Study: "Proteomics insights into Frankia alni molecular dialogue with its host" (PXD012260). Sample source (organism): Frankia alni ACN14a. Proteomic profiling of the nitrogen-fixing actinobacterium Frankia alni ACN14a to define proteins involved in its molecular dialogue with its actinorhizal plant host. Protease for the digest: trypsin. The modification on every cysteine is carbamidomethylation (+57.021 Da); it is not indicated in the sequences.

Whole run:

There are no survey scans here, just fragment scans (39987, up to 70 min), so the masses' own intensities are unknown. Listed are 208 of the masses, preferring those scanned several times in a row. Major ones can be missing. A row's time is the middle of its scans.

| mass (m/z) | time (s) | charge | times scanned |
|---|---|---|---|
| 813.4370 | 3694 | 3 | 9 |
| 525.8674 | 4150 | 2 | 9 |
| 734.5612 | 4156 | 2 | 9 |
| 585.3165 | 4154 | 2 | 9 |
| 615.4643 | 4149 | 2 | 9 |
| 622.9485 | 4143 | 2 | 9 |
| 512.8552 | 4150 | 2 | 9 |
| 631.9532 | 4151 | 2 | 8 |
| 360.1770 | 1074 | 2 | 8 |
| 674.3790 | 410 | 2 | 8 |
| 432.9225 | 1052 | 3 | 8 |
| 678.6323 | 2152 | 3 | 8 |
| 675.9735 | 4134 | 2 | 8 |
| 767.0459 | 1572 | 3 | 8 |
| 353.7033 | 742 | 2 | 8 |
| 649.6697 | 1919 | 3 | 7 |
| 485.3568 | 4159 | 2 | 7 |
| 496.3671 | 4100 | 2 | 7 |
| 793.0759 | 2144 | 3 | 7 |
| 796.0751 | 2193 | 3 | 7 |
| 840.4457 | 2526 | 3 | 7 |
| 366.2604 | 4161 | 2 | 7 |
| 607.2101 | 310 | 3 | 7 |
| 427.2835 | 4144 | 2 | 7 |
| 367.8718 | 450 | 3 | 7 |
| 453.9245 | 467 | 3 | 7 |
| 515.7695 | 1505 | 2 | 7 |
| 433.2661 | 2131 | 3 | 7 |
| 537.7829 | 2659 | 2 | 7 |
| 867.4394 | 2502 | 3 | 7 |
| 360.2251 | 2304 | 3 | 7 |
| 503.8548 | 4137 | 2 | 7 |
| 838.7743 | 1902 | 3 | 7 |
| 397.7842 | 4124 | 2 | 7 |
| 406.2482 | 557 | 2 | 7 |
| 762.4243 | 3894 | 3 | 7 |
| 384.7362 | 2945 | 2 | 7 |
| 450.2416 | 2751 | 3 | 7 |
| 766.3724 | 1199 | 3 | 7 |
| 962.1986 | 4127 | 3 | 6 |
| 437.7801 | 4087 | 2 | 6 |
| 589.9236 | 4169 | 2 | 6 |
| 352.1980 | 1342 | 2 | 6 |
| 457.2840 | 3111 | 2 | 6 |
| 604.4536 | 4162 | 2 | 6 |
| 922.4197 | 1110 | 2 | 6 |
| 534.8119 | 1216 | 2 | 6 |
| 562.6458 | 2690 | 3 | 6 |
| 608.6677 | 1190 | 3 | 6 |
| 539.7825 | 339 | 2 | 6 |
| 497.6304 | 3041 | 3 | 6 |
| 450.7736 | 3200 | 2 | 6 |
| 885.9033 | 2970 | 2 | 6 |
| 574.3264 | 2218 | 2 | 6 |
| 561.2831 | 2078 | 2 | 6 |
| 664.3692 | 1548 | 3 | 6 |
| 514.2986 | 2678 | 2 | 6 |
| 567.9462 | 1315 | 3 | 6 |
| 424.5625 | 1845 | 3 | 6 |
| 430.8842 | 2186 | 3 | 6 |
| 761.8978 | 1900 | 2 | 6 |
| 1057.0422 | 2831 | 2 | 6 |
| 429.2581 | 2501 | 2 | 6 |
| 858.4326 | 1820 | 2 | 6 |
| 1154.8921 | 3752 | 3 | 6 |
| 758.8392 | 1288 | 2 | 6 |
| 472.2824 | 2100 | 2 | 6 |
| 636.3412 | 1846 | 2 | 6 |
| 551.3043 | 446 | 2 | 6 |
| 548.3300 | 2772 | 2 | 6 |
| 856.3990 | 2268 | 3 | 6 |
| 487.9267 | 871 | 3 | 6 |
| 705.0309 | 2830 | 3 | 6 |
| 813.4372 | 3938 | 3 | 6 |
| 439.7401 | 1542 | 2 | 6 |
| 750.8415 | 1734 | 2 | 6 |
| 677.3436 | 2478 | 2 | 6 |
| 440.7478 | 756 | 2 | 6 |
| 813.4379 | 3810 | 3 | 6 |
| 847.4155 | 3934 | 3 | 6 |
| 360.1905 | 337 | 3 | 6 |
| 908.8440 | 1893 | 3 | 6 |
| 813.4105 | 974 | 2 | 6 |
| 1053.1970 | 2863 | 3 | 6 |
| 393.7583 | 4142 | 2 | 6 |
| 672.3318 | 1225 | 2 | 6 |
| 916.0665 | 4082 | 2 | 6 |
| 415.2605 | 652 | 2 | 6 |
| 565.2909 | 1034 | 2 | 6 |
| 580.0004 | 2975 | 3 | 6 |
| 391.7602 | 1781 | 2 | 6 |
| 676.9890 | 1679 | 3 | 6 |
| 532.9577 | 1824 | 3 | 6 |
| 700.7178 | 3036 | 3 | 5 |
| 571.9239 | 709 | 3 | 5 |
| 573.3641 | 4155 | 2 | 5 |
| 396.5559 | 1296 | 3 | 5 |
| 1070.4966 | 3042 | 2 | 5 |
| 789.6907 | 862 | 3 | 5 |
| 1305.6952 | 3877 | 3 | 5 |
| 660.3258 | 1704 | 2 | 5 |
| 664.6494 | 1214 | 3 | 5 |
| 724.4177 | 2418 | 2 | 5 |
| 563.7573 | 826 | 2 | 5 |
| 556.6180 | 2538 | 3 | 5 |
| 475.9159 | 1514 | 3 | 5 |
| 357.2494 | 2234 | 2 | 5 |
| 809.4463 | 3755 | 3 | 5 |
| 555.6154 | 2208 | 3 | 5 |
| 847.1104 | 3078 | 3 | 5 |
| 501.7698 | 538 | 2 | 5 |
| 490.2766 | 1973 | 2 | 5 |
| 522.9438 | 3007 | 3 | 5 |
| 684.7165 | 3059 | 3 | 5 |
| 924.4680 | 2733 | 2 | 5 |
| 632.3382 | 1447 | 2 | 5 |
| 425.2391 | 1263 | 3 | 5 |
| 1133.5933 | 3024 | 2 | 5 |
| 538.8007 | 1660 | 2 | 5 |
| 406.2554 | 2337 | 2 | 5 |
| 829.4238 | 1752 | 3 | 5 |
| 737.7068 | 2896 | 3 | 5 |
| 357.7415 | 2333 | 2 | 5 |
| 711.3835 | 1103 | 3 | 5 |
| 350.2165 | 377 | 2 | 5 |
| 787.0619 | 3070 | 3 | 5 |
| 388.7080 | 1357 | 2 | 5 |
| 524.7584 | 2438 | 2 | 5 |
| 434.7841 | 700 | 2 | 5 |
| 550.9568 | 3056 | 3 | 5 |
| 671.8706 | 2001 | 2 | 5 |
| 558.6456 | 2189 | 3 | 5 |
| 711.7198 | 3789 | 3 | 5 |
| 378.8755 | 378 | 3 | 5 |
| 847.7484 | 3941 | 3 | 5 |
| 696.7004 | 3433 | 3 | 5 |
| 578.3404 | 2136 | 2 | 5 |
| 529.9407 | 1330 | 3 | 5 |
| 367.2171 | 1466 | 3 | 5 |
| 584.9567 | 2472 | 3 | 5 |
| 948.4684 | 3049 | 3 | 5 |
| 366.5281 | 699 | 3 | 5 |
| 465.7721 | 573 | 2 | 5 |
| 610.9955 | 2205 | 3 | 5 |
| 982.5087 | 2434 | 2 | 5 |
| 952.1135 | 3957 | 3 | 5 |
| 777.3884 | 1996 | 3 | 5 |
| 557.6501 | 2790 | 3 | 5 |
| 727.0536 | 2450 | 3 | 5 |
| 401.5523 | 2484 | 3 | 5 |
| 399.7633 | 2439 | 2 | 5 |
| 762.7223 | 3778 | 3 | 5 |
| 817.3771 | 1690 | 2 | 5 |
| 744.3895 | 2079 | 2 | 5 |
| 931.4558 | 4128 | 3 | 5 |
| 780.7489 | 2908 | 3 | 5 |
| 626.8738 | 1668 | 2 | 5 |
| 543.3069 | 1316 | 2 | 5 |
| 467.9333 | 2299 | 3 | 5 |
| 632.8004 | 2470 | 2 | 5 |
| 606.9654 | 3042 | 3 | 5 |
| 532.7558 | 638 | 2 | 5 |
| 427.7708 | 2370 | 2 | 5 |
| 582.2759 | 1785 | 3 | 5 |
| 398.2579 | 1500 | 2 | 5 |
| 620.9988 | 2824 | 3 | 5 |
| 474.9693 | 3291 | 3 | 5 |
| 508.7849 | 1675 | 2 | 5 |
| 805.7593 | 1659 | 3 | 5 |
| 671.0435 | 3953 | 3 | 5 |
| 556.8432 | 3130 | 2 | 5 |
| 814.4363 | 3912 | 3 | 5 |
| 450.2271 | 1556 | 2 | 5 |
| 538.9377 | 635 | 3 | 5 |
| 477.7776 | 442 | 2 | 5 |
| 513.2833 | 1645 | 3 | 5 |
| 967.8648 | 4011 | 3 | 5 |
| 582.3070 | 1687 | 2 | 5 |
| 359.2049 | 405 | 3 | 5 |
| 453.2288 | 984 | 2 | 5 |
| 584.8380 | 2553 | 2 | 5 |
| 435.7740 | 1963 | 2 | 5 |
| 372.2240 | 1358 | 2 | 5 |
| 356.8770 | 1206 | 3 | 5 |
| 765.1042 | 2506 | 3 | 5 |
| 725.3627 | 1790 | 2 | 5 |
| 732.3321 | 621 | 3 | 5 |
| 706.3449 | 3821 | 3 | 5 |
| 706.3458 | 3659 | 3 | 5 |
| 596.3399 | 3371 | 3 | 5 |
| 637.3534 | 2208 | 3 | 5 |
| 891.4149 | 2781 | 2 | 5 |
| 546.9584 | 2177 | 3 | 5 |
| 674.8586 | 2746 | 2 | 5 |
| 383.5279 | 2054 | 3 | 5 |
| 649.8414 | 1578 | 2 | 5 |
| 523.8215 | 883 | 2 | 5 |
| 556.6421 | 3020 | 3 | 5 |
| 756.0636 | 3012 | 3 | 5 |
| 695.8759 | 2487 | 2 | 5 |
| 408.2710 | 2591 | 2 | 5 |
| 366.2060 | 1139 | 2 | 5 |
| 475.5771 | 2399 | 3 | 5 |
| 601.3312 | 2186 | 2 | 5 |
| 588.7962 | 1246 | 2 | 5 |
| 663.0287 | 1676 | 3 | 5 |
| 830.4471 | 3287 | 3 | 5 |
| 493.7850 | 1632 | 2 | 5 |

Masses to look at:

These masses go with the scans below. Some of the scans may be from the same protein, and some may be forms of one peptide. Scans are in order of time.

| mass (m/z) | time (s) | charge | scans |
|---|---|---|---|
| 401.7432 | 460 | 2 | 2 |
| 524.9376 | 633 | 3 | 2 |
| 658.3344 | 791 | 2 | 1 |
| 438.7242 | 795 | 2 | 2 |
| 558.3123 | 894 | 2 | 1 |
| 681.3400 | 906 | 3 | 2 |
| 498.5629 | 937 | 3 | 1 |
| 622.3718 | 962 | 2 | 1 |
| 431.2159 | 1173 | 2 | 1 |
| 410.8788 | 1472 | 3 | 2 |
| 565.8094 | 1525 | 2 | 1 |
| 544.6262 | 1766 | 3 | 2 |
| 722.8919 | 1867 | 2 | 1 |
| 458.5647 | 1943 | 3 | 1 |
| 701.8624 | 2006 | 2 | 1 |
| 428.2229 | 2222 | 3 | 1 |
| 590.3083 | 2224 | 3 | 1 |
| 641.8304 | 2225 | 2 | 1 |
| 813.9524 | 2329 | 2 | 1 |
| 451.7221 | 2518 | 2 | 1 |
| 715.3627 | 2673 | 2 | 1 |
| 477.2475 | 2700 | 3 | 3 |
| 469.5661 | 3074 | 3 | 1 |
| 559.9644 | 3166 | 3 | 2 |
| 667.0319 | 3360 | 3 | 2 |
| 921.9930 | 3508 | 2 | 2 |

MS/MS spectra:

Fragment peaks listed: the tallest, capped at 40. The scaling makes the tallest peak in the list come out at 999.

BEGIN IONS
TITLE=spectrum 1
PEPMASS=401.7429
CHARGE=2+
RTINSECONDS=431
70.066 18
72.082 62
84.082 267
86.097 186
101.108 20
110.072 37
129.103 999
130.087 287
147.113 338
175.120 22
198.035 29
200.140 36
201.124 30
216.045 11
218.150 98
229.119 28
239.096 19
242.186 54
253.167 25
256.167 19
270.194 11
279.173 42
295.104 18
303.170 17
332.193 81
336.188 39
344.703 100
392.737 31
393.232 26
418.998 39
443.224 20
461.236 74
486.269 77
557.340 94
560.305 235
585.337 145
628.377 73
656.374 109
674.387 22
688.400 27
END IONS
First choice: LRESVAK (99%)
Source protein: ATPase involved in DNA repair (FRAAL0957, Q0RS42)
Peak identities:
* 72.082 = imm(V)
* 84.082 = imm(K-NH3)
* 86.097 = imm(L/I)
* 101.108 = imm(K)
* 129.103 = y1-H2O
* 130.087 = y1-NH3
* 147.113 = y1
* 200.140 = y2-H2O
* 201.124 = y2-NH3
* 218.150 = y2
* 253.167 = b2-NH3
* 270.194 = b2
* 392.737 = prec-H2O^2
* 393.232 = prec-NH3^2
* 486.269 = b4
* 557.340 = a5
* 585.337 = b5
* 628.377 = a6
* 656.374 = b6
Likely interfering peptide: LKVEGQK, charge 2, m/z 401.25; its peaks: b2 242.186, y3 332.193, y4 461.236, y5 560.305, y6 688.400

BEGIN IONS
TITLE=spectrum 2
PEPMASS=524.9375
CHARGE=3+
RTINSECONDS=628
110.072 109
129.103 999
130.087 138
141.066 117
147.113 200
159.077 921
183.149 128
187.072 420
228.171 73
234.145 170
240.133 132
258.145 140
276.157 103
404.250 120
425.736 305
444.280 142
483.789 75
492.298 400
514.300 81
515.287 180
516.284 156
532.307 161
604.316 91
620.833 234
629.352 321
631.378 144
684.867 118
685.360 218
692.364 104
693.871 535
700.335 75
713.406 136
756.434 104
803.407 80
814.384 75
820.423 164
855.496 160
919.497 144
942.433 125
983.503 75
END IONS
First choice: DAELRDNQVQKEK (99%)
Source protein: ATPase involved in DNA repair (FRAAL0957, Q0RS42)
Peak identities:
* 129.103 = y1-H2O
* 130.087 = y1-NH3
* 147.113 = y1
* 159.077 = a2
* 187.072 = b2
* 258.145 = y2-H2O
* 276.157 = y2
* 404.250 = y3
* 514.300 = y4-H2O
* 515.287 = y4-NH3
* 532.307 = y4
* 620.833 = y10-NH3^2
* 629.352 = y10^2
* 631.378 = y5
* 684.867 = y11-H2O^2
* 685.360 = y11-NH3^2
* 693.871 = y11^2
* 700.335 = b6
* 814.384 = b7
* 942.433 = b8
Likely interfering peptide: KVQTM[Oxidation]PLSK, charge 2, m/z 524.30; its peaks: b2 228.171, y2 234.145, y4 444.280, b5 604.316, y6 692.364, y7 820.423, y8 919.497

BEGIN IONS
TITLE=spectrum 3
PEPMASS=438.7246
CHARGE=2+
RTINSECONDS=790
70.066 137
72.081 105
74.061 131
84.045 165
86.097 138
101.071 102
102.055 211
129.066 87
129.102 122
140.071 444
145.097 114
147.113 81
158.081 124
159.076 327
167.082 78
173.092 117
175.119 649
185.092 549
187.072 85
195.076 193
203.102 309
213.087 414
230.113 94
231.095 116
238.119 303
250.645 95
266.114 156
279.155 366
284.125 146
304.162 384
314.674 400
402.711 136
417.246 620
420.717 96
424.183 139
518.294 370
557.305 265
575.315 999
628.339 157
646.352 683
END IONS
First choice: ETAGTLER (99%)
Source protein: ATPase involved in DNA repair (FRAAL0957, Q0RS42)
Peak identities:
* 74.061 = imm(T)
* 84.045 = imm(E-H2O)
* 86.097 = imm(L/I)
* 101.071 = AG-CO internal
* 102.055 = a1
* 129.066 = AG internal
* 145.097 = TA-CO internal
* 159.076 = GT internal
* 173.092 = TA internal
* 175.119 = y1
* 203.102 = a2
* 213.087 = b2-H2O
* 230.113 = TAG internal
* 231.095 = b2
* 250.645 = y4-H2O^2
* 279.155 = y5-H2O^2
* 284.125 = b3-H2O
* 304.162 = y2
* 314.674 = y6-H2O^2
* 417.246 = y3
* 518.294 = y4
* 557.305 = y5-H2O
* 575.315 = y5
* 628.339 = y6-H2O
* 646.352 = y6

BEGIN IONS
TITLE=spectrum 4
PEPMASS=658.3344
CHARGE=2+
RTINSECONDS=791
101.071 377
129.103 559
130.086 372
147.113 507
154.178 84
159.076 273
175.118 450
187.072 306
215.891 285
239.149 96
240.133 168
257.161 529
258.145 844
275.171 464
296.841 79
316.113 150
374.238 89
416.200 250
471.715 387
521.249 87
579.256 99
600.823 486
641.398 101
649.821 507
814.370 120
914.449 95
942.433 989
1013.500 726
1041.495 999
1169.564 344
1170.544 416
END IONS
Compared with scan 2, the neutral mass is about 257.14 Da lighter. Shared peaks include scan 2's b2, b7, b8 and y1. Shifted by that mass: that scan's y4 to 275.171 (y2 here), y5 to 374.238 (y3 here).
First choice: DAELRDNQVQK (99%)
Source protein: ATPase involved in DNA repair (FRAAL0957, Q0RS42)
Peak identities:
* 101.071 = imm(Q)
* 129.103 = y1-H2O
* 130.086 = y1-NH3
* 147.113 = y1
* 159.076 = a2
* 187.072 = b2
* 257.161 = y2-H2O
* 258.145 = y2-NH3
* 275.171 = y2
* 316.113 = b3
* 374.238 = y3
* 471.715 = b8^2
* 521.249 = b9^2
* 600.823 = y10^2
* 649.821 = prec-NH3^2
* 814.370 = b7
* 942.433 = b8
* 1013.500 = a9
* 1041.495 = b9
* 1169.564 = b10

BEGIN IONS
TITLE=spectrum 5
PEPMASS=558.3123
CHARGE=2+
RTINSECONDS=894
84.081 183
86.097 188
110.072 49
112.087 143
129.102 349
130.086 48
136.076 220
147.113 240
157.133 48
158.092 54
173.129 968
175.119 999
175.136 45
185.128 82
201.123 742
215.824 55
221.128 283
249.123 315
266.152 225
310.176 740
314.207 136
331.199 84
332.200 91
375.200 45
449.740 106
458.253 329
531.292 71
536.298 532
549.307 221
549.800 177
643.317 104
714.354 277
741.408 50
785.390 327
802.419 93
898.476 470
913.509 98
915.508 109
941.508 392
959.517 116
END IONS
First choice: TVLAAERAER (99%)
Source protein: ATPase involved in DNA repair (FRAAL0957, Q0RS42)
Peak identities:
* 86.097 = imm(L/I)
* 112.087 = imm(R-NH3)
* 157.133 = LA-CO internal
* 158.092 = y1-NH3
* 173.129 = a2
* 175.119 = y1
* 185.128 = LA internal
* 201.123 = b2
* 314.207 = b3
* 375.200 = y3
* 449.740 = y8-NH3^2
* 458.253 = y8^2
* 531.292 = y4
* 549.307 = prec-H2O^2
* 549.800 = prec-NH3^2
* 643.317 = y5-NH3
* 714.354 = y6-NH3
* 785.390 = y7-NH3
* 802.419 = y7
* 898.476 = y8-NH3
* 913.509 = a9
* 915.508 = y8
* 941.508 = b9

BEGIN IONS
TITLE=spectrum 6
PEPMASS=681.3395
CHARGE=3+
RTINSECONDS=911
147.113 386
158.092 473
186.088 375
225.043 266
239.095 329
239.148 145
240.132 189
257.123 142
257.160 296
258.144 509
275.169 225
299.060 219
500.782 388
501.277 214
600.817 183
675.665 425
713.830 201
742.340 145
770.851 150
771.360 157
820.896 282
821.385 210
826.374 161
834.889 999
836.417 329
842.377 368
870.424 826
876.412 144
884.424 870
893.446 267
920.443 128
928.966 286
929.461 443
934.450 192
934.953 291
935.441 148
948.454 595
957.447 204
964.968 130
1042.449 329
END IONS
Relative to scan 4, this peptide measures about 726.34 Da heavier. The peaks in common include that scan's y1, y2 and y10^2. Moved by the same mass, divided by the ion's charge: that scan's b3 to 1042.449 (b10 here), b8^2 to 834.889 (b15^2 here), b9^2 to 884.424 (b16^2 here).
First choice: NAANAERDAELRDNQVQK (99%)
Source protein: ATPase involved in DNA repair (FRAAL0957, Q0RS42)
Peak identities:
* 147.113 = y1
* 158.092 = a2
* 186.088 = b2
* 257.123 = b3
* 257.160 = y2-H2O
* 258.144 = y2-NH3
* 275.169 = y2
* 500.782 = y8^2
* 600.817 = y10^2
* 675.665 = prec-NH3^3
* 713.830 = b13^2
* 770.851 = b14^2
* 771.360 = b14^2+i
* 826.374 = b15-NH3^2
* 834.889 = b15^2
* 836.417 = y14^2
* 842.377 = b8
* 884.424 = b16^2
* 893.446 = y15^2
* 920.443 = y16-NH3^2
* 928.966 = y16^2
* 929.461 = y16^2+i
* 948.454 = b17^2
* 1042.449 = b10

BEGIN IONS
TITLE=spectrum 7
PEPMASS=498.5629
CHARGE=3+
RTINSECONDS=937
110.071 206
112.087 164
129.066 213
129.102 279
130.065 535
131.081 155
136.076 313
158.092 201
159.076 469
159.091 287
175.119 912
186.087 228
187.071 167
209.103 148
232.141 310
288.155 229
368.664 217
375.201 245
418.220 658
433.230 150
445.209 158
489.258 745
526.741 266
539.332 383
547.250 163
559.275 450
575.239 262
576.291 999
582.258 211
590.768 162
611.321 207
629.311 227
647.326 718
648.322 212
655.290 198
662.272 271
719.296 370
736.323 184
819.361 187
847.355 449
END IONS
First choice: SDRSESGQASAWGR (99%)
Source protein: ATPase involved in DNA repair (FRAAL0957, Q0RS42)
Peak identities:
* 112.087 = imm(R-NH3)
* 131.081 = AS-CO internal
* 158.092 = y1-NH3
* 159.076 = AS internal
* 159.091 = imm(W)
* 175.119 = y1
* 186.087 = GQ internal
* 232.141 = y2
* 418.220 = y3
* 489.258 = y4
* 547.250 = a5
* 575.239 = b5
* 576.291 = y5
* 629.311 = y6-H2O
* 647.326 = y6
* 662.272 = b6
* 719.296 = b7
* 819.361 = a8
* 847.355 = b8

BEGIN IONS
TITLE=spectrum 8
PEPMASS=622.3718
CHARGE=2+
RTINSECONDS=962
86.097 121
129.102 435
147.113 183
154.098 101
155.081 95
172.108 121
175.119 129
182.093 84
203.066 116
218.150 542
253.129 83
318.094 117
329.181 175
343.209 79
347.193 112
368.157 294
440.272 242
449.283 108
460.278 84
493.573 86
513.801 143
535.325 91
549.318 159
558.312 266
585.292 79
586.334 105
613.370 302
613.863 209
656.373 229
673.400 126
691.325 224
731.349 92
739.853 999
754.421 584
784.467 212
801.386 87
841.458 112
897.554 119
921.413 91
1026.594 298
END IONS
Against scan 1, the neutral mass is about 441.26 Da heavier. Shared peaks include that scan's b6, y1 and y2. Shifted by that mass: that scan's b5 to 1026.594 (b9 here).
First choice: LRESVAKLEAK (99%)
Source protein: ATPase involved in DNA repair (FRAAL0957, Q0RS42)
Peak identities:
* 86.097 = imm(L/I)
* 129.102 = y1-H2O
* 147.113 = y1
* 218.150 = y2
* 329.181 = y3-H2O
* 347.193 = y3
* 440.272 = b8-H2O^2
* 449.283 = b8^2
* 460.278 = y4
* 513.801 = b9^2
* 549.318 = b10^2
* 613.370 = prec-H2O^2
* 613.863 = prec-NH3^2
* 656.373 = b6
* 784.467 = b7
* 897.554 = b8
* 1026.594 = b9

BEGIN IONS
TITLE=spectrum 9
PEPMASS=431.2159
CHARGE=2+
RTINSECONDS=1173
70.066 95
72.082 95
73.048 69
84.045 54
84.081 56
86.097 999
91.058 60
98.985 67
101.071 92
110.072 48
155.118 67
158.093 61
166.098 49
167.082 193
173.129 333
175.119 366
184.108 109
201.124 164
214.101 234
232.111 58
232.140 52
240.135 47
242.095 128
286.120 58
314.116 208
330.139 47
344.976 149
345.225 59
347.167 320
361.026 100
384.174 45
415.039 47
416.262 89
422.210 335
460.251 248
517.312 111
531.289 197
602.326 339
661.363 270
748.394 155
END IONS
First choice: QMAAIGDR (99%)
Source protein: ATPase involved in DNA repair (FRAAL0957, Q0RS42)
Peak identities:
* 84.045 = imm(Q-NH3)
* 86.097 = imm(L/I)
* 101.071 = a1
* 158.093 = y1-NH3
* 175.119 = y1
* 232.111 = a2
* 242.095 = b2-H2O
* 314.116 = b3-NH3
* 330.139 = y3-NH3
* 347.167 = y3
* 384.174 = b4-H2O
* 422.210 = prec-H2O^2
* 460.251 = y4
* 531.289 = y5
* 602.326 = y6
Likely interfering peptide: LSGSTALGR, charge 2, m/z 431.24; its peaks: b2 201.124, y2 232.140, y3 345.225, y4 416.262, y5 517.312, y7 661.363, y8 748.394

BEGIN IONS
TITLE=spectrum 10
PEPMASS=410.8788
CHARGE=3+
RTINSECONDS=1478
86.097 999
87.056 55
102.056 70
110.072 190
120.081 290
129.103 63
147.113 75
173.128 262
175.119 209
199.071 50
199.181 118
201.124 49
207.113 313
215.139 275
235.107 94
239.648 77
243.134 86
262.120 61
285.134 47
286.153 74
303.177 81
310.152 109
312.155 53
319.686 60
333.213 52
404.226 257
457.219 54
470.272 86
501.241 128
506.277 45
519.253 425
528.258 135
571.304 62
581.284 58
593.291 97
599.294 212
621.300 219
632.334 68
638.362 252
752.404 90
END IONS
First choice: TAHFAALDTQR (99%)
Source protein: ATPase involved in DNA repair (FRAAL0957, Q0RS42)
Peak identities:
* 86.097 = imm(L/I)
* 110.072 = imm(H)
* 120.081 = imm(F)
* 175.119 = y1
* 285.134 = HF internal
* 286.153 = y2-NH3
* 303.177 = y2
* 310.152 = b3
* 404.226 = y3
* 457.219 = b4
* 501.241 = y4-H2O
* 519.253 = y4
* 528.258 = b5
* 581.284 = b6-H2O
* 599.294 = b6
* 632.334 = y5
Likely interfering peptide: LESFNPAHSVK, charge 3, m/z 410.21; its peaks: y1 147.113, b2 243.134, y3 333.213, y4 470.272, y6 638.362, y7 752.404

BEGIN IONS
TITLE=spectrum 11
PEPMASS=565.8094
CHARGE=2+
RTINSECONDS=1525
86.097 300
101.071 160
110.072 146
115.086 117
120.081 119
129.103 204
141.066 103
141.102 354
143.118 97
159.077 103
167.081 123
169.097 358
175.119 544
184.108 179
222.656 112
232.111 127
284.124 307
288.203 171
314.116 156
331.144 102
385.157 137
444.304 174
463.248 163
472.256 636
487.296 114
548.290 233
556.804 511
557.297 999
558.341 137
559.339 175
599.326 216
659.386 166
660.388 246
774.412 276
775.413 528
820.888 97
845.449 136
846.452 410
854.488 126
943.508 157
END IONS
First choice: QMAAIGDRLR (99%)
Source protein: ATPase involved in DNA repair (FRAAL0957, Q0RS42)
Peak identities:
* 86.097 = imm(L/I)
* 101.071 = a1
* 175.119 = y1
* 232.111 = a2
* 288.203 = y2
* 314.116 = b3-NH3
* 331.144 = b3
* 385.157 = b4-NH3
* 444.304 = y3
* 556.804 = prec-H2O^2
* 557.297 = prec-NH3^2
* 599.326 = y5-NH3
* 854.488 = y8-NH3

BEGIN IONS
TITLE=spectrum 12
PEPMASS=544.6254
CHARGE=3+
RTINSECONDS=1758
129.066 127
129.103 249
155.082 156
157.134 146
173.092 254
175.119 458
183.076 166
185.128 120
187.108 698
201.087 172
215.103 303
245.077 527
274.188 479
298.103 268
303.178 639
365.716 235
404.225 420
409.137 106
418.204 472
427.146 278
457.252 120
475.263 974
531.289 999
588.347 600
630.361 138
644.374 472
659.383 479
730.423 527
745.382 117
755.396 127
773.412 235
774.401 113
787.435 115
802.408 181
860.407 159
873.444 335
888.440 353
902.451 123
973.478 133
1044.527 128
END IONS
First choice: TKEIAETEAALATQR (98%)
Source protein: ATPase involved in DNA repair (FRAAL0957, Q0RS42)
Peak identities:
* 155.082 = AT-H2O internal
* 157.134 = IA-CO internal
* 173.092 = AT internal
* 175.119 = y1
* 183.076 = AE-H2O internal
* 185.128 = IA internal
* 201.087 = AE internal
* 303.178 = y2
* 365.716 = y7^2
* 404.225 = y3
* 457.252 = y4-H2O
* 475.263 = y4
* 588.347 = y5
* 659.383 = y6
* 730.423 = y7
* 755.396 = b7-H2O
* 773.412 = b7
* 902.451 = b8
* 973.478 = b9
* 1044.527 = b10

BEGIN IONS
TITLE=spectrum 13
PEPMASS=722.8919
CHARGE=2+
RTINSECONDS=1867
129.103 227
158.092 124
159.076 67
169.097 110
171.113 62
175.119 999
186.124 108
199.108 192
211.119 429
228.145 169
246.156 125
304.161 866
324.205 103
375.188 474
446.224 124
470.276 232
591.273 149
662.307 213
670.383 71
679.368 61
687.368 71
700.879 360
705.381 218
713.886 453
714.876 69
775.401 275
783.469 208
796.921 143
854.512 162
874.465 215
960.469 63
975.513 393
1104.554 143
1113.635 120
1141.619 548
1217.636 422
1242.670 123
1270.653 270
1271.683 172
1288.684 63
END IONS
First choice: ARLETVLAGTEER (99%)
Source protein: ATPase involved in DNA repair (FRAAL0957, Q0RS42)
Peak identities:
* 158.092 = y1-NH3
* 159.076 = GT internal
* 175.119 = y1
* 211.119 = b2-NH3
* 228.145 = b2
* 304.161 = y2
* 324.205 = b3-NH3
* 470.276 = b4
* 591.273 = y5
* 662.307 = y6
* 670.383 = b6
* 687.368 = y12^2
* 713.886 = prec-H2O^2
* 775.401 = y7
* 783.469 = b7
* 854.512 = b8
* 874.465 = y8
* 975.513 = y9
* 1104.554 = y10
* 1141.619 = b11
* 1217.636 = y11
* 1242.670 = a12
* 1270.653 = b12

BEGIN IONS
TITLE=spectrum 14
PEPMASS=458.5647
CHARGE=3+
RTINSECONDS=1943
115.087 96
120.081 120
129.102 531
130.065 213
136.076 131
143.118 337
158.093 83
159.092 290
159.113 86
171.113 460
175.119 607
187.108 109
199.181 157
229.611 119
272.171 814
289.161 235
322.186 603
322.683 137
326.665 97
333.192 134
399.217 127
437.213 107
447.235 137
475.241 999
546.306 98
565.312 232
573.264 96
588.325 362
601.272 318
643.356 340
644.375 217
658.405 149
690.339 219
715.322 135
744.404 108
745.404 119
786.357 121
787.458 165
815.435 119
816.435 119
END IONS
First choice: AAKDVDDALWNR (90%)
Source protein: ATPase involved in DNA repair (FRAAL0957, Q0RS42)
Peak identities:
* 115.087 = a2
* 158.093 = y1-NH3
* 159.092 = imm(W)
* 175.119 = y1
* 229.611 = y3-NH3^2
* 289.161 = y2
* 475.241 = y3
* 588.325 = y4
* 715.322 = b7
* 786.357 = b8
Likely interfering peptide: VATPVNWK, charge 2, m/z 457.76; its peaks: b2 171.113, y2 333.192, y3 447.235, y4 546.306, y5 643.356, y6 744.404, y7 815.435

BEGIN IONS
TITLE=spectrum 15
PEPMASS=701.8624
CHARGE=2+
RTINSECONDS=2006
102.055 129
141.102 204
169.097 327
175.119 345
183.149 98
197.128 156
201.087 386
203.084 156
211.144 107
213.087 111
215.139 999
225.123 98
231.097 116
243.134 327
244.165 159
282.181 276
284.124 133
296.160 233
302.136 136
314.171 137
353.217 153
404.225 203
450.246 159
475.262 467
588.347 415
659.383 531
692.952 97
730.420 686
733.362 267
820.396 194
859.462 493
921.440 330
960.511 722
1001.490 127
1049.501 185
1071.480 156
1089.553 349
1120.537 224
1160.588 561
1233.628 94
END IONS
Relative to scan 12, this peptide measures about 229.14 Da lighter. Recurring here: that scan's y1, y3, y4, y5, y6 and y7.
First choice: EIAETEAALATQR (99%)
Source protein: ATPase involved in DNA repair (FRAAL0957, Q0RS42)
Peak identities:
* 102.055 = a1
* 175.119 = y1
* 201.087 = AE internal
* 213.087 = ET-H2O internal
* 215.139 = a2
* 225.123 = b2-H2O
* 231.097 = ET internal
* 243.134 = b2
* 284.124 = AET-H2O internal
* 296.160 = b3-H2O
* 302.136 = AET internal
* 314.171 = b3
* 404.225 = y3
* 475.262 = y4
* 588.347 = y5
* 659.383 = y6
* 730.420 = y7
* 859.462 = y8
* 960.511 = y9
* 1089.553 = y10
* 1160.588 = y11

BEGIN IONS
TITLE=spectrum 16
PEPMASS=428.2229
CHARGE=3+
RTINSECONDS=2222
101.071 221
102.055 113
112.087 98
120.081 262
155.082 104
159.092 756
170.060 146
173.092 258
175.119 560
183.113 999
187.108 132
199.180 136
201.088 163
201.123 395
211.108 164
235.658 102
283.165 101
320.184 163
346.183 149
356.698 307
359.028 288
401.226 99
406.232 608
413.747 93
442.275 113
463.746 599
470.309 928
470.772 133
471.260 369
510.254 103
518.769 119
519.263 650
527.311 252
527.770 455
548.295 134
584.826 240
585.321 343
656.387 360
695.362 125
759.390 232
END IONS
First choice: EVQDVFFSRR (99%)
Source protein: ATPase involved in DNA repair (FRAAL0957, Q0RS42)
Peak identities:
* 101.071 = imm(Q)
* 102.055 = a1
* 112.087 = imm(R-NH3)
* 120.081 = imm(F)
* 175.119 = y1
* 201.123 = a2
* 211.108 = b2-H2O
* 283.165 = y4^2
* 356.698 = y5^2
* 401.226 = y3-NH3
* 406.232 = y6^2
* 463.746 = y7^2
* 518.769 = y8-H2O^2
* 519.263 = y8-NH3^2
* 527.770 = y8^2
* 548.295 = y4-NH3
* 695.362 = y5-NH3

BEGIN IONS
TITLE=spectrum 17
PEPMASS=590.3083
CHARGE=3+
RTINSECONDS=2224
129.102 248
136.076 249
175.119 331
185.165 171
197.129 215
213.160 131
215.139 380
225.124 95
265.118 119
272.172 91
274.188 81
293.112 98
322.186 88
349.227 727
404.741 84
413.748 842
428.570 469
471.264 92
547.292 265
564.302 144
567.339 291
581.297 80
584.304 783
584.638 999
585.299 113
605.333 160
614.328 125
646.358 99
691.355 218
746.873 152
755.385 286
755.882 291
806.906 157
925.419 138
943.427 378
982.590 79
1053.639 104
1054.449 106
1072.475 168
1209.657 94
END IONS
First choice: ELQDRWDEIGRVPR (90%)
Source protein: ATPase involved in DNA repair (FRAAL0957, Q0RS42)
Peak identities:
* 175.119 = y1
* 197.129 = VP internal
* 215.139 = a2
* 225.124 = b2-H2O
* 272.172 = y2
* 349.227 = y6^2
* 404.741 = y7-H2O^2
* 413.748 = y7^2
* 471.264 = y8^2
* 547.292 = y13^3
* 564.302 = y9^2
* 567.339 = y5-NH3
* 584.304 = prec-H2O^3
* 584.638 = prec-NH3^3
* 691.355 = y11-NH3^2
* 755.385 = y12-NH3^2
* 755.882 = y12-NH3^2+i
* 925.419 = b7-H2O
* 943.427 = b7
* 1072.475 = b8

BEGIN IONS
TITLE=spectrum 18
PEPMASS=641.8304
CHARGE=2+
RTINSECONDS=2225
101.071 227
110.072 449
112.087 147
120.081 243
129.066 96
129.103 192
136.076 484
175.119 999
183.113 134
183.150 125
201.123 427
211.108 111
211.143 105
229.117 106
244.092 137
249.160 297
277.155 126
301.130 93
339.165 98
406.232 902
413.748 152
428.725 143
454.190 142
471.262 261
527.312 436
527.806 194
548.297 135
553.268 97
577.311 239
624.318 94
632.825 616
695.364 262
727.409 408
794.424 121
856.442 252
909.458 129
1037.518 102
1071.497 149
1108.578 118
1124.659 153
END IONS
First choice: EVQDVFFSRR (90%)
Source protein: ATPase involved in DNA repair (FRAAL0957, Q0RS42)
Peak identities:
* 101.071 = imm(Q)
* 112.087 = imm(R-NH3)
* 120.081 = imm(F)
* 175.119 = y1
* 201.123 = a2
* 211.108 = b2-H2O
* 229.117 = b2
* 244.092 = QD internal
* 339.165 = b3-H2O
* 406.232 = y6^2
* 454.190 = b4-H2O
* 548.297 = y4-NH3
* 553.268 = b5-H2O
* 577.311 = y9^2
* 632.825 = prec-H2O^2
* 695.364 = y5-NH3
* 794.424 = y6-NH3
* 909.458 = y7-NH3
* 1037.518 = y8-NH3

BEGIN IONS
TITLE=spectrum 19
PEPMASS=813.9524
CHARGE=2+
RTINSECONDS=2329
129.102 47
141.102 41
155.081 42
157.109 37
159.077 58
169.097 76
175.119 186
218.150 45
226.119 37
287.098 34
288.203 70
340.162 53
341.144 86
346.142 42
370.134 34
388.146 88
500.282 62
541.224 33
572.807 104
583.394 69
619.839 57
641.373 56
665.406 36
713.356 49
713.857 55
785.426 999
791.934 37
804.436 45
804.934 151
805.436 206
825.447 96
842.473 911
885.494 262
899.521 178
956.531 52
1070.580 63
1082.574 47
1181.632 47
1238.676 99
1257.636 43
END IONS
First choice: RLTLSGVDPGGIAGSAR (60%)
Source protein: ATPase involved in DNA repair (FRAAL0957, Q0RS42), if the peptide is right
Peak identities:
* 155.081 = PG internal
* 157.109 = y1-H2O
* 175.119 = y1
* 619.839 = y14-H2O^2
* 785.426 = y9
* 804.934 = prec-H2O^2
* 805.436 = prec-NH3^2
* 825.447 = b8-NH3
* 842.473 = b8
Likely interfering peptide: TGGGDPAGNPTLADAIAK, charge 2, m/z 813.41; its peaks: b2 159.077, y2 218.150, b5 388.146, y9 899.521, y11 1070.580, y13 1238.676

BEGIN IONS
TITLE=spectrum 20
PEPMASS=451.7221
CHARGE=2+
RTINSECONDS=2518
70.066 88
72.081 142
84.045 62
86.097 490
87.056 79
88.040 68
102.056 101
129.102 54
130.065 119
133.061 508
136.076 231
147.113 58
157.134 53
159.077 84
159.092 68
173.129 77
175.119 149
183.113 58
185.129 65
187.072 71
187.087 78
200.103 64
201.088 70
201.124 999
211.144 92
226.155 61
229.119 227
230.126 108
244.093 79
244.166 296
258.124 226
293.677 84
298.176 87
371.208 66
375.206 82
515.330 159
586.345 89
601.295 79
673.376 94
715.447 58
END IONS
First choice: AWLAQAEN (85%)
Source protein: ATPase involved in DNA repair (FRAAL0957, Q0RS42)
Peak identities:
* 84.045 = imm(E-H2O)
* 86.097 = imm(L/I)
* 87.056 = imm(N)
* 102.056 = imm(E)
* 133.061 = y1
* 159.092 = imm(W)
* 230.126 = a2
* 244.093 = y2-H2O
* 258.124 = b2
* 371.208 = b3

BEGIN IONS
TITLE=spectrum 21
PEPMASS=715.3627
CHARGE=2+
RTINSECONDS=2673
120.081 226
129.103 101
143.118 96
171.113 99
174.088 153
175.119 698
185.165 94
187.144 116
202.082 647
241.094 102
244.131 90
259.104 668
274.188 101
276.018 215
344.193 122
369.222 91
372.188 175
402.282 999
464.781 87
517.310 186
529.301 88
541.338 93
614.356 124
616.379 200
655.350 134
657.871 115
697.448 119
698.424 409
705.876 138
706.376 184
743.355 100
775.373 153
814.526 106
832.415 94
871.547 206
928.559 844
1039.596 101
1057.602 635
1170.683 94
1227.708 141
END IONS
First choice: FREVQDVFFSR (60%)
Source protein: ATPase involved in DNA repair (FRAAL0957, Q0RS42), if the peptide is right
Peak identities:
* 120.081 = imm(F)
* 175.119 = y1
* 655.350 = y5
* 775.373 = b6

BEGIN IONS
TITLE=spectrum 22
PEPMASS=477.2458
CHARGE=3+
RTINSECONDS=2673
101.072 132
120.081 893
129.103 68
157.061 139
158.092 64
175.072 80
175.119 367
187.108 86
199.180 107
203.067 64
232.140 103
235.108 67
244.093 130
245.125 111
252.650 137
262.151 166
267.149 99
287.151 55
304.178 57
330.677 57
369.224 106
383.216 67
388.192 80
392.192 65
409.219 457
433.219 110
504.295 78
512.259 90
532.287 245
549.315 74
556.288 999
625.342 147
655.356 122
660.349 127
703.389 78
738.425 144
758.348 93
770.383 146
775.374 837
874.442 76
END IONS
First choice: FREVQDVFFSR (99%)
Source protein: ATPase involved in DNA repair (FRAAL0957, Q0RS42)
Peak identities:
* 101.072 = imm(Q)
* 120.081 = imm(F)
* 158.092 = y1-NH3
* 175.119 = y1
* 235.108 = FS internal
* 244.093 = QD internal
* 245.125 = y2-NH3
* 262.151 = y2
* 287.151 = b2-NH3
* 304.178 = b2
* 330.677 = b5^2
* 388.192 = b6^2
* 392.192 = y3-NH3
* 409.219 = y3
* 433.219 = b3
* 504.295 = a4
* 532.287 = b4
* 556.288 = y4
* 655.356 = y5
* 660.349 = b5
* 758.348 = b6-NH3
* 770.383 = y6
* 775.374 = b6
* 874.442 = b7
Likely interfering peptide: SDFDQVLLEHAR, charge 3, m/z 477.24; its peaks: b2 203.067, y3 383.216, y4 512.259, y5 625.342, y6 738.425

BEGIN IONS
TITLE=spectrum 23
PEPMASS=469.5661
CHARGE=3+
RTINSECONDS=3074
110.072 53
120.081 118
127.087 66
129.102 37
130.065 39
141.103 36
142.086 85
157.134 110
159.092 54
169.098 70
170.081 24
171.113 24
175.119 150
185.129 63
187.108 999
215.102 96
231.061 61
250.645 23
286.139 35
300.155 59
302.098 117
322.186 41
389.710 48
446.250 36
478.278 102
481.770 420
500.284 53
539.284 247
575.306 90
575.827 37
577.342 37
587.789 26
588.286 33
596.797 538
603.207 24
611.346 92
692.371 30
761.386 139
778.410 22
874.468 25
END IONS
First choice: DVDDALWNRFR (99%)
Source protein: ATPase involved in DNA repair (FRAAL0957, Q0RS42)
Peak identities:
* 120.081 = imm(F)
* 157.134 = AL-CO internal
* 159.092 = imm(W)
* 175.119 = y1
* 185.129 = AL internal
* 187.108 = a2
* 215.102 = b2
* 231.061 = DD internal
* 300.155 = DAL internal
* 302.098 = DDA internal
* 322.186 = y2
* 389.710 = y5^2
* 446.250 = y6^2
* 481.770 = y7^2
* 539.284 = y8^2
* 575.306 = y4-NH3
* 587.789 = y9-H2O^2
* 588.286 = y9-NH3^2
* 596.797 = y9^2
* 761.386 = y5-NH3
* 778.410 = y5
* 874.468 = y6-NH3

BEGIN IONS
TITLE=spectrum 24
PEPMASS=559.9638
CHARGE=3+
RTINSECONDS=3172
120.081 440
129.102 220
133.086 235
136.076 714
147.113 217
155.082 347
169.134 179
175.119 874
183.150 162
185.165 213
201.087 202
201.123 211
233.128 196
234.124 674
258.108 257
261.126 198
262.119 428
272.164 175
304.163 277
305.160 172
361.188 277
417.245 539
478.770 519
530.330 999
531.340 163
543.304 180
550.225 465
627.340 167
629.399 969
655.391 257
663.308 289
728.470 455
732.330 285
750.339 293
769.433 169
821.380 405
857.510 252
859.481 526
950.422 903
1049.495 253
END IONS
First choice: RYDDLSAEVVLLER (99%)
Source protein: ATPase involved in DNA repair (FRAAL0957, Q0RS42)
Peak identities:
* 136.076 = imm(Y)
* 175.119 = y1
* 201.087 = AE internal
* 201.123 = LS internal
* 304.163 = y2
* 417.245 = y3
* 530.330 = y4
* 550.225 = b4
* 629.399 = y5
* 663.308 = b5
* 728.470 = y6
* 732.330 = b6-H2O
* 750.339 = b6
* 821.380 = b7
* 857.510 = y7
* 950.422 = b8
* 1049.495 = b9

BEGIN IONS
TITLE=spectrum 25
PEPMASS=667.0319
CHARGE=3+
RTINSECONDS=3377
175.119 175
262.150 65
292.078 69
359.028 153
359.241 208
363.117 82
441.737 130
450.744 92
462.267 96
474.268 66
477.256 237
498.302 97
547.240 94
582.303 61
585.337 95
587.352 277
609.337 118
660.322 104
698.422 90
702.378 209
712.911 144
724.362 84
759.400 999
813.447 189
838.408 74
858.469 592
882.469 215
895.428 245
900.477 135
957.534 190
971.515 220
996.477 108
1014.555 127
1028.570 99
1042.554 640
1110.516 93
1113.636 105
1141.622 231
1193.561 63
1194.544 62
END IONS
First choice: RLLDSLDSAAVVGDLDALR (99%)
Source protein: ATPase involved in DNA repair (FRAAL0957, Q0RS42)
Peak identities:
* 175.119 = y1
* 359.241 = y3
* 441.737 = b8-H2O^2
* 450.744 = b8^2
* 474.268 = y4
* 477.256 = b9-H2O^2
* 498.302 = b4
* 585.337 = b5
* 587.352 = y5
* 698.422 = b6
* 702.378 = y6
* 759.400 = y7
* 813.447 = b7
* 858.469 = y8
* 882.469 = b8-H2O
* 900.477 = b8
* 957.534 = y9
* 971.515 = b9
* 1014.555 = a10
* 1028.570 = y10
* 1042.554 = b10
* 1141.622 = b11

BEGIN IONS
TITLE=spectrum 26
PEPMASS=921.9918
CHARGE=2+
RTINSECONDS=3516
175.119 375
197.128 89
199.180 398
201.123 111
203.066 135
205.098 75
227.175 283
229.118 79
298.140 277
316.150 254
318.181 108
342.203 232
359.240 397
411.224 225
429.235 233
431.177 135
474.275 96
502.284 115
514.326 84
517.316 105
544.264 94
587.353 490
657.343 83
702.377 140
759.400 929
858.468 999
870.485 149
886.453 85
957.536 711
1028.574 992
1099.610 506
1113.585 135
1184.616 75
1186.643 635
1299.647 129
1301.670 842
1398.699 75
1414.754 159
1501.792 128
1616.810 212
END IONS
Relative to scan 25, this peptide measures about 156.10 Da lighter. The peaks in common include scan 25's y1, y3, y5, y6, y7, y8, y9 and y10. Moved by the same mass: that scan's b4 to 342.203 (b3 here), b5 to 429.235 (b4 here), b7 to 657.343 (b6 here), b10 to 886.453 (b9 here).
First choice: LLDSLDSAAVVGDLDALR (99%)
Source protein: ATPase involved in DNA repair (FRAAL0957, Q0RS42)
Peak identities:
* 175.119 = y1
* 199.180 = a2
* 201.123 = SL internal
* 203.066 = DS internal
* 227.175 = b2
* 229.118 = LD internal
* 298.140 = LDS-H2O internal
* 316.150 = LDS internal
* 342.203 = b3
* 359.240 = y3
* 411.224 = b4-H2O
* 429.235 = b4
* 431.177 = DSLD internal
* 587.353 = y5
* 657.343 = b6
* 702.377 = y6
* 759.400 = y7
* 858.468 = y8
* 886.453 = b9
* 957.536 = y9
* 1028.574 = y10
* 1099.610 = y11
* 1186.643 = y12
* 1301.670 = y13
* 1414.754 = y14
* 1501.792 = y15
* 1616.810 = y16
Likely interfering peptide: GFLAGVDAGWGGPAAWAIK, charge 2, m/z 922.48; its peaks: b2 205.098, b3 318.181, y4 517.316, y9 870.485, y11 1113.585, y12 1184.616, y13 1299.647

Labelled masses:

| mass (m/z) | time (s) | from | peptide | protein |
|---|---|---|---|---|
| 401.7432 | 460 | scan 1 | LRESVAK | ATPase involved in DNA repair (Q0RS42) |
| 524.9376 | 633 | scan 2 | DAELRDNQVQKEK | ATPase involved in DNA repair (Q0RS42) |
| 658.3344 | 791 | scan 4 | DAELRDNQVQK | ATPase involved in DNA repair (Q0RS42) |
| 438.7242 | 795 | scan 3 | ETAGTLER | ATPase involved in DNA repair (Q0RS42) |
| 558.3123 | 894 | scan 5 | TVLAAERAER | ATPase involved in DNA repair (Q0RS42) |
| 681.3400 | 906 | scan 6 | NAANAERDAELRDNQVQK | ATPase involved in DNA repair (Q0RS42) |
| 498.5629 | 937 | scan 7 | SDRSESGQASAWGR | ATPase involved in DNA repair (Q0RS42) |
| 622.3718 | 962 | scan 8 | LRESVAKLEAK | ATPase involved in DNA repair (Q0RS42) |
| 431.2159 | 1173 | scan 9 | QMAAIGDR | ATPase involved in DNA repair (Q0RS42) |
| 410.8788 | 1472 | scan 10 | TAHFAALDTQR | ATPase involved in DNA repair (Q0RS42) |
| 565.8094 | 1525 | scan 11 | QMAAIGDRLR | ATPase involved in DNA repair (Q0RS42) |
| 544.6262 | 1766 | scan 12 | TKEIAETEAALATQR | ATPase involved in DNA repair (Q0RS42) |
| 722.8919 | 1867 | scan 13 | ARLETVLAGTEER | ATPase involved in DNA repair (Q0RS42) |
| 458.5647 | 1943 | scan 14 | AAKDVDDALWNR | ATPase involved in DNA repair (Q0RS42) |
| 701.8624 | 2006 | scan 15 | EIAETEAALATQR | ATPase involved in DNA repair (Q0RS42) |
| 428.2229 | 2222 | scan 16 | EVQDVFFSRR | ATPase involved in DNA repair (Q0RS42) |
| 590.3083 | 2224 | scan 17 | ELQDRWDEIGRVPR | ATPase involved in DNA repair (Q0RS42) |
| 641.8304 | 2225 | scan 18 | EVQDVFFSRR | ATPase involved in DNA repair (Q0RS42) |
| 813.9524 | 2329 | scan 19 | RLTLSGVDPGGIAGSAR (uncertain) | ATPase involved in DNA repair (Q0RS42), if the peptide is right |
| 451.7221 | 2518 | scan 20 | AWLAQAEN | ATPase involved in DNA repair (Q0RS42) |
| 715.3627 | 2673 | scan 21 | FREVQDVFFSR (uncertain) | ATPase involved in DNA repair (Q0RS42), if the peptide is right |
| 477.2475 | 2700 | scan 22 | FREVQDVFFSR | ATPase involved in DNA repair (Q0RS42) |
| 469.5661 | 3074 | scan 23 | DVDDALWNRFR | ATPase involved in DNA repair (Q0RS42) |
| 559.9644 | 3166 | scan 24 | RYDDLSAEVVLLER | ATPase involved in DNA repair (Q0RS42) |
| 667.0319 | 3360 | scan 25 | RLLDSLDSAAVVGDLDALR | ATPase involved in DNA repair (Q0RS42) |
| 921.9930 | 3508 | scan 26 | LLDSLDSAAVVGDLDALR | ATPase involved in DNA repair (Q0RS42) |

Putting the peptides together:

- Scans 1, 2, 3, 4, 5, 6, 7, 8, 9, 10, 11, 12, 13, 14, 15, 16, 17, 18, 20, 22, 23, 24, 25 and 26: 23 peptides of ATPase involved in DNA repair (FRAAL0957, Q0RS42). These scans cover residues 30-43, 79-92, 110-141, 143-152, 220-230, 273-316, 338-369, 390-400 and 410-432 of its 432 residues. Scans 19 and 21 may belong here too.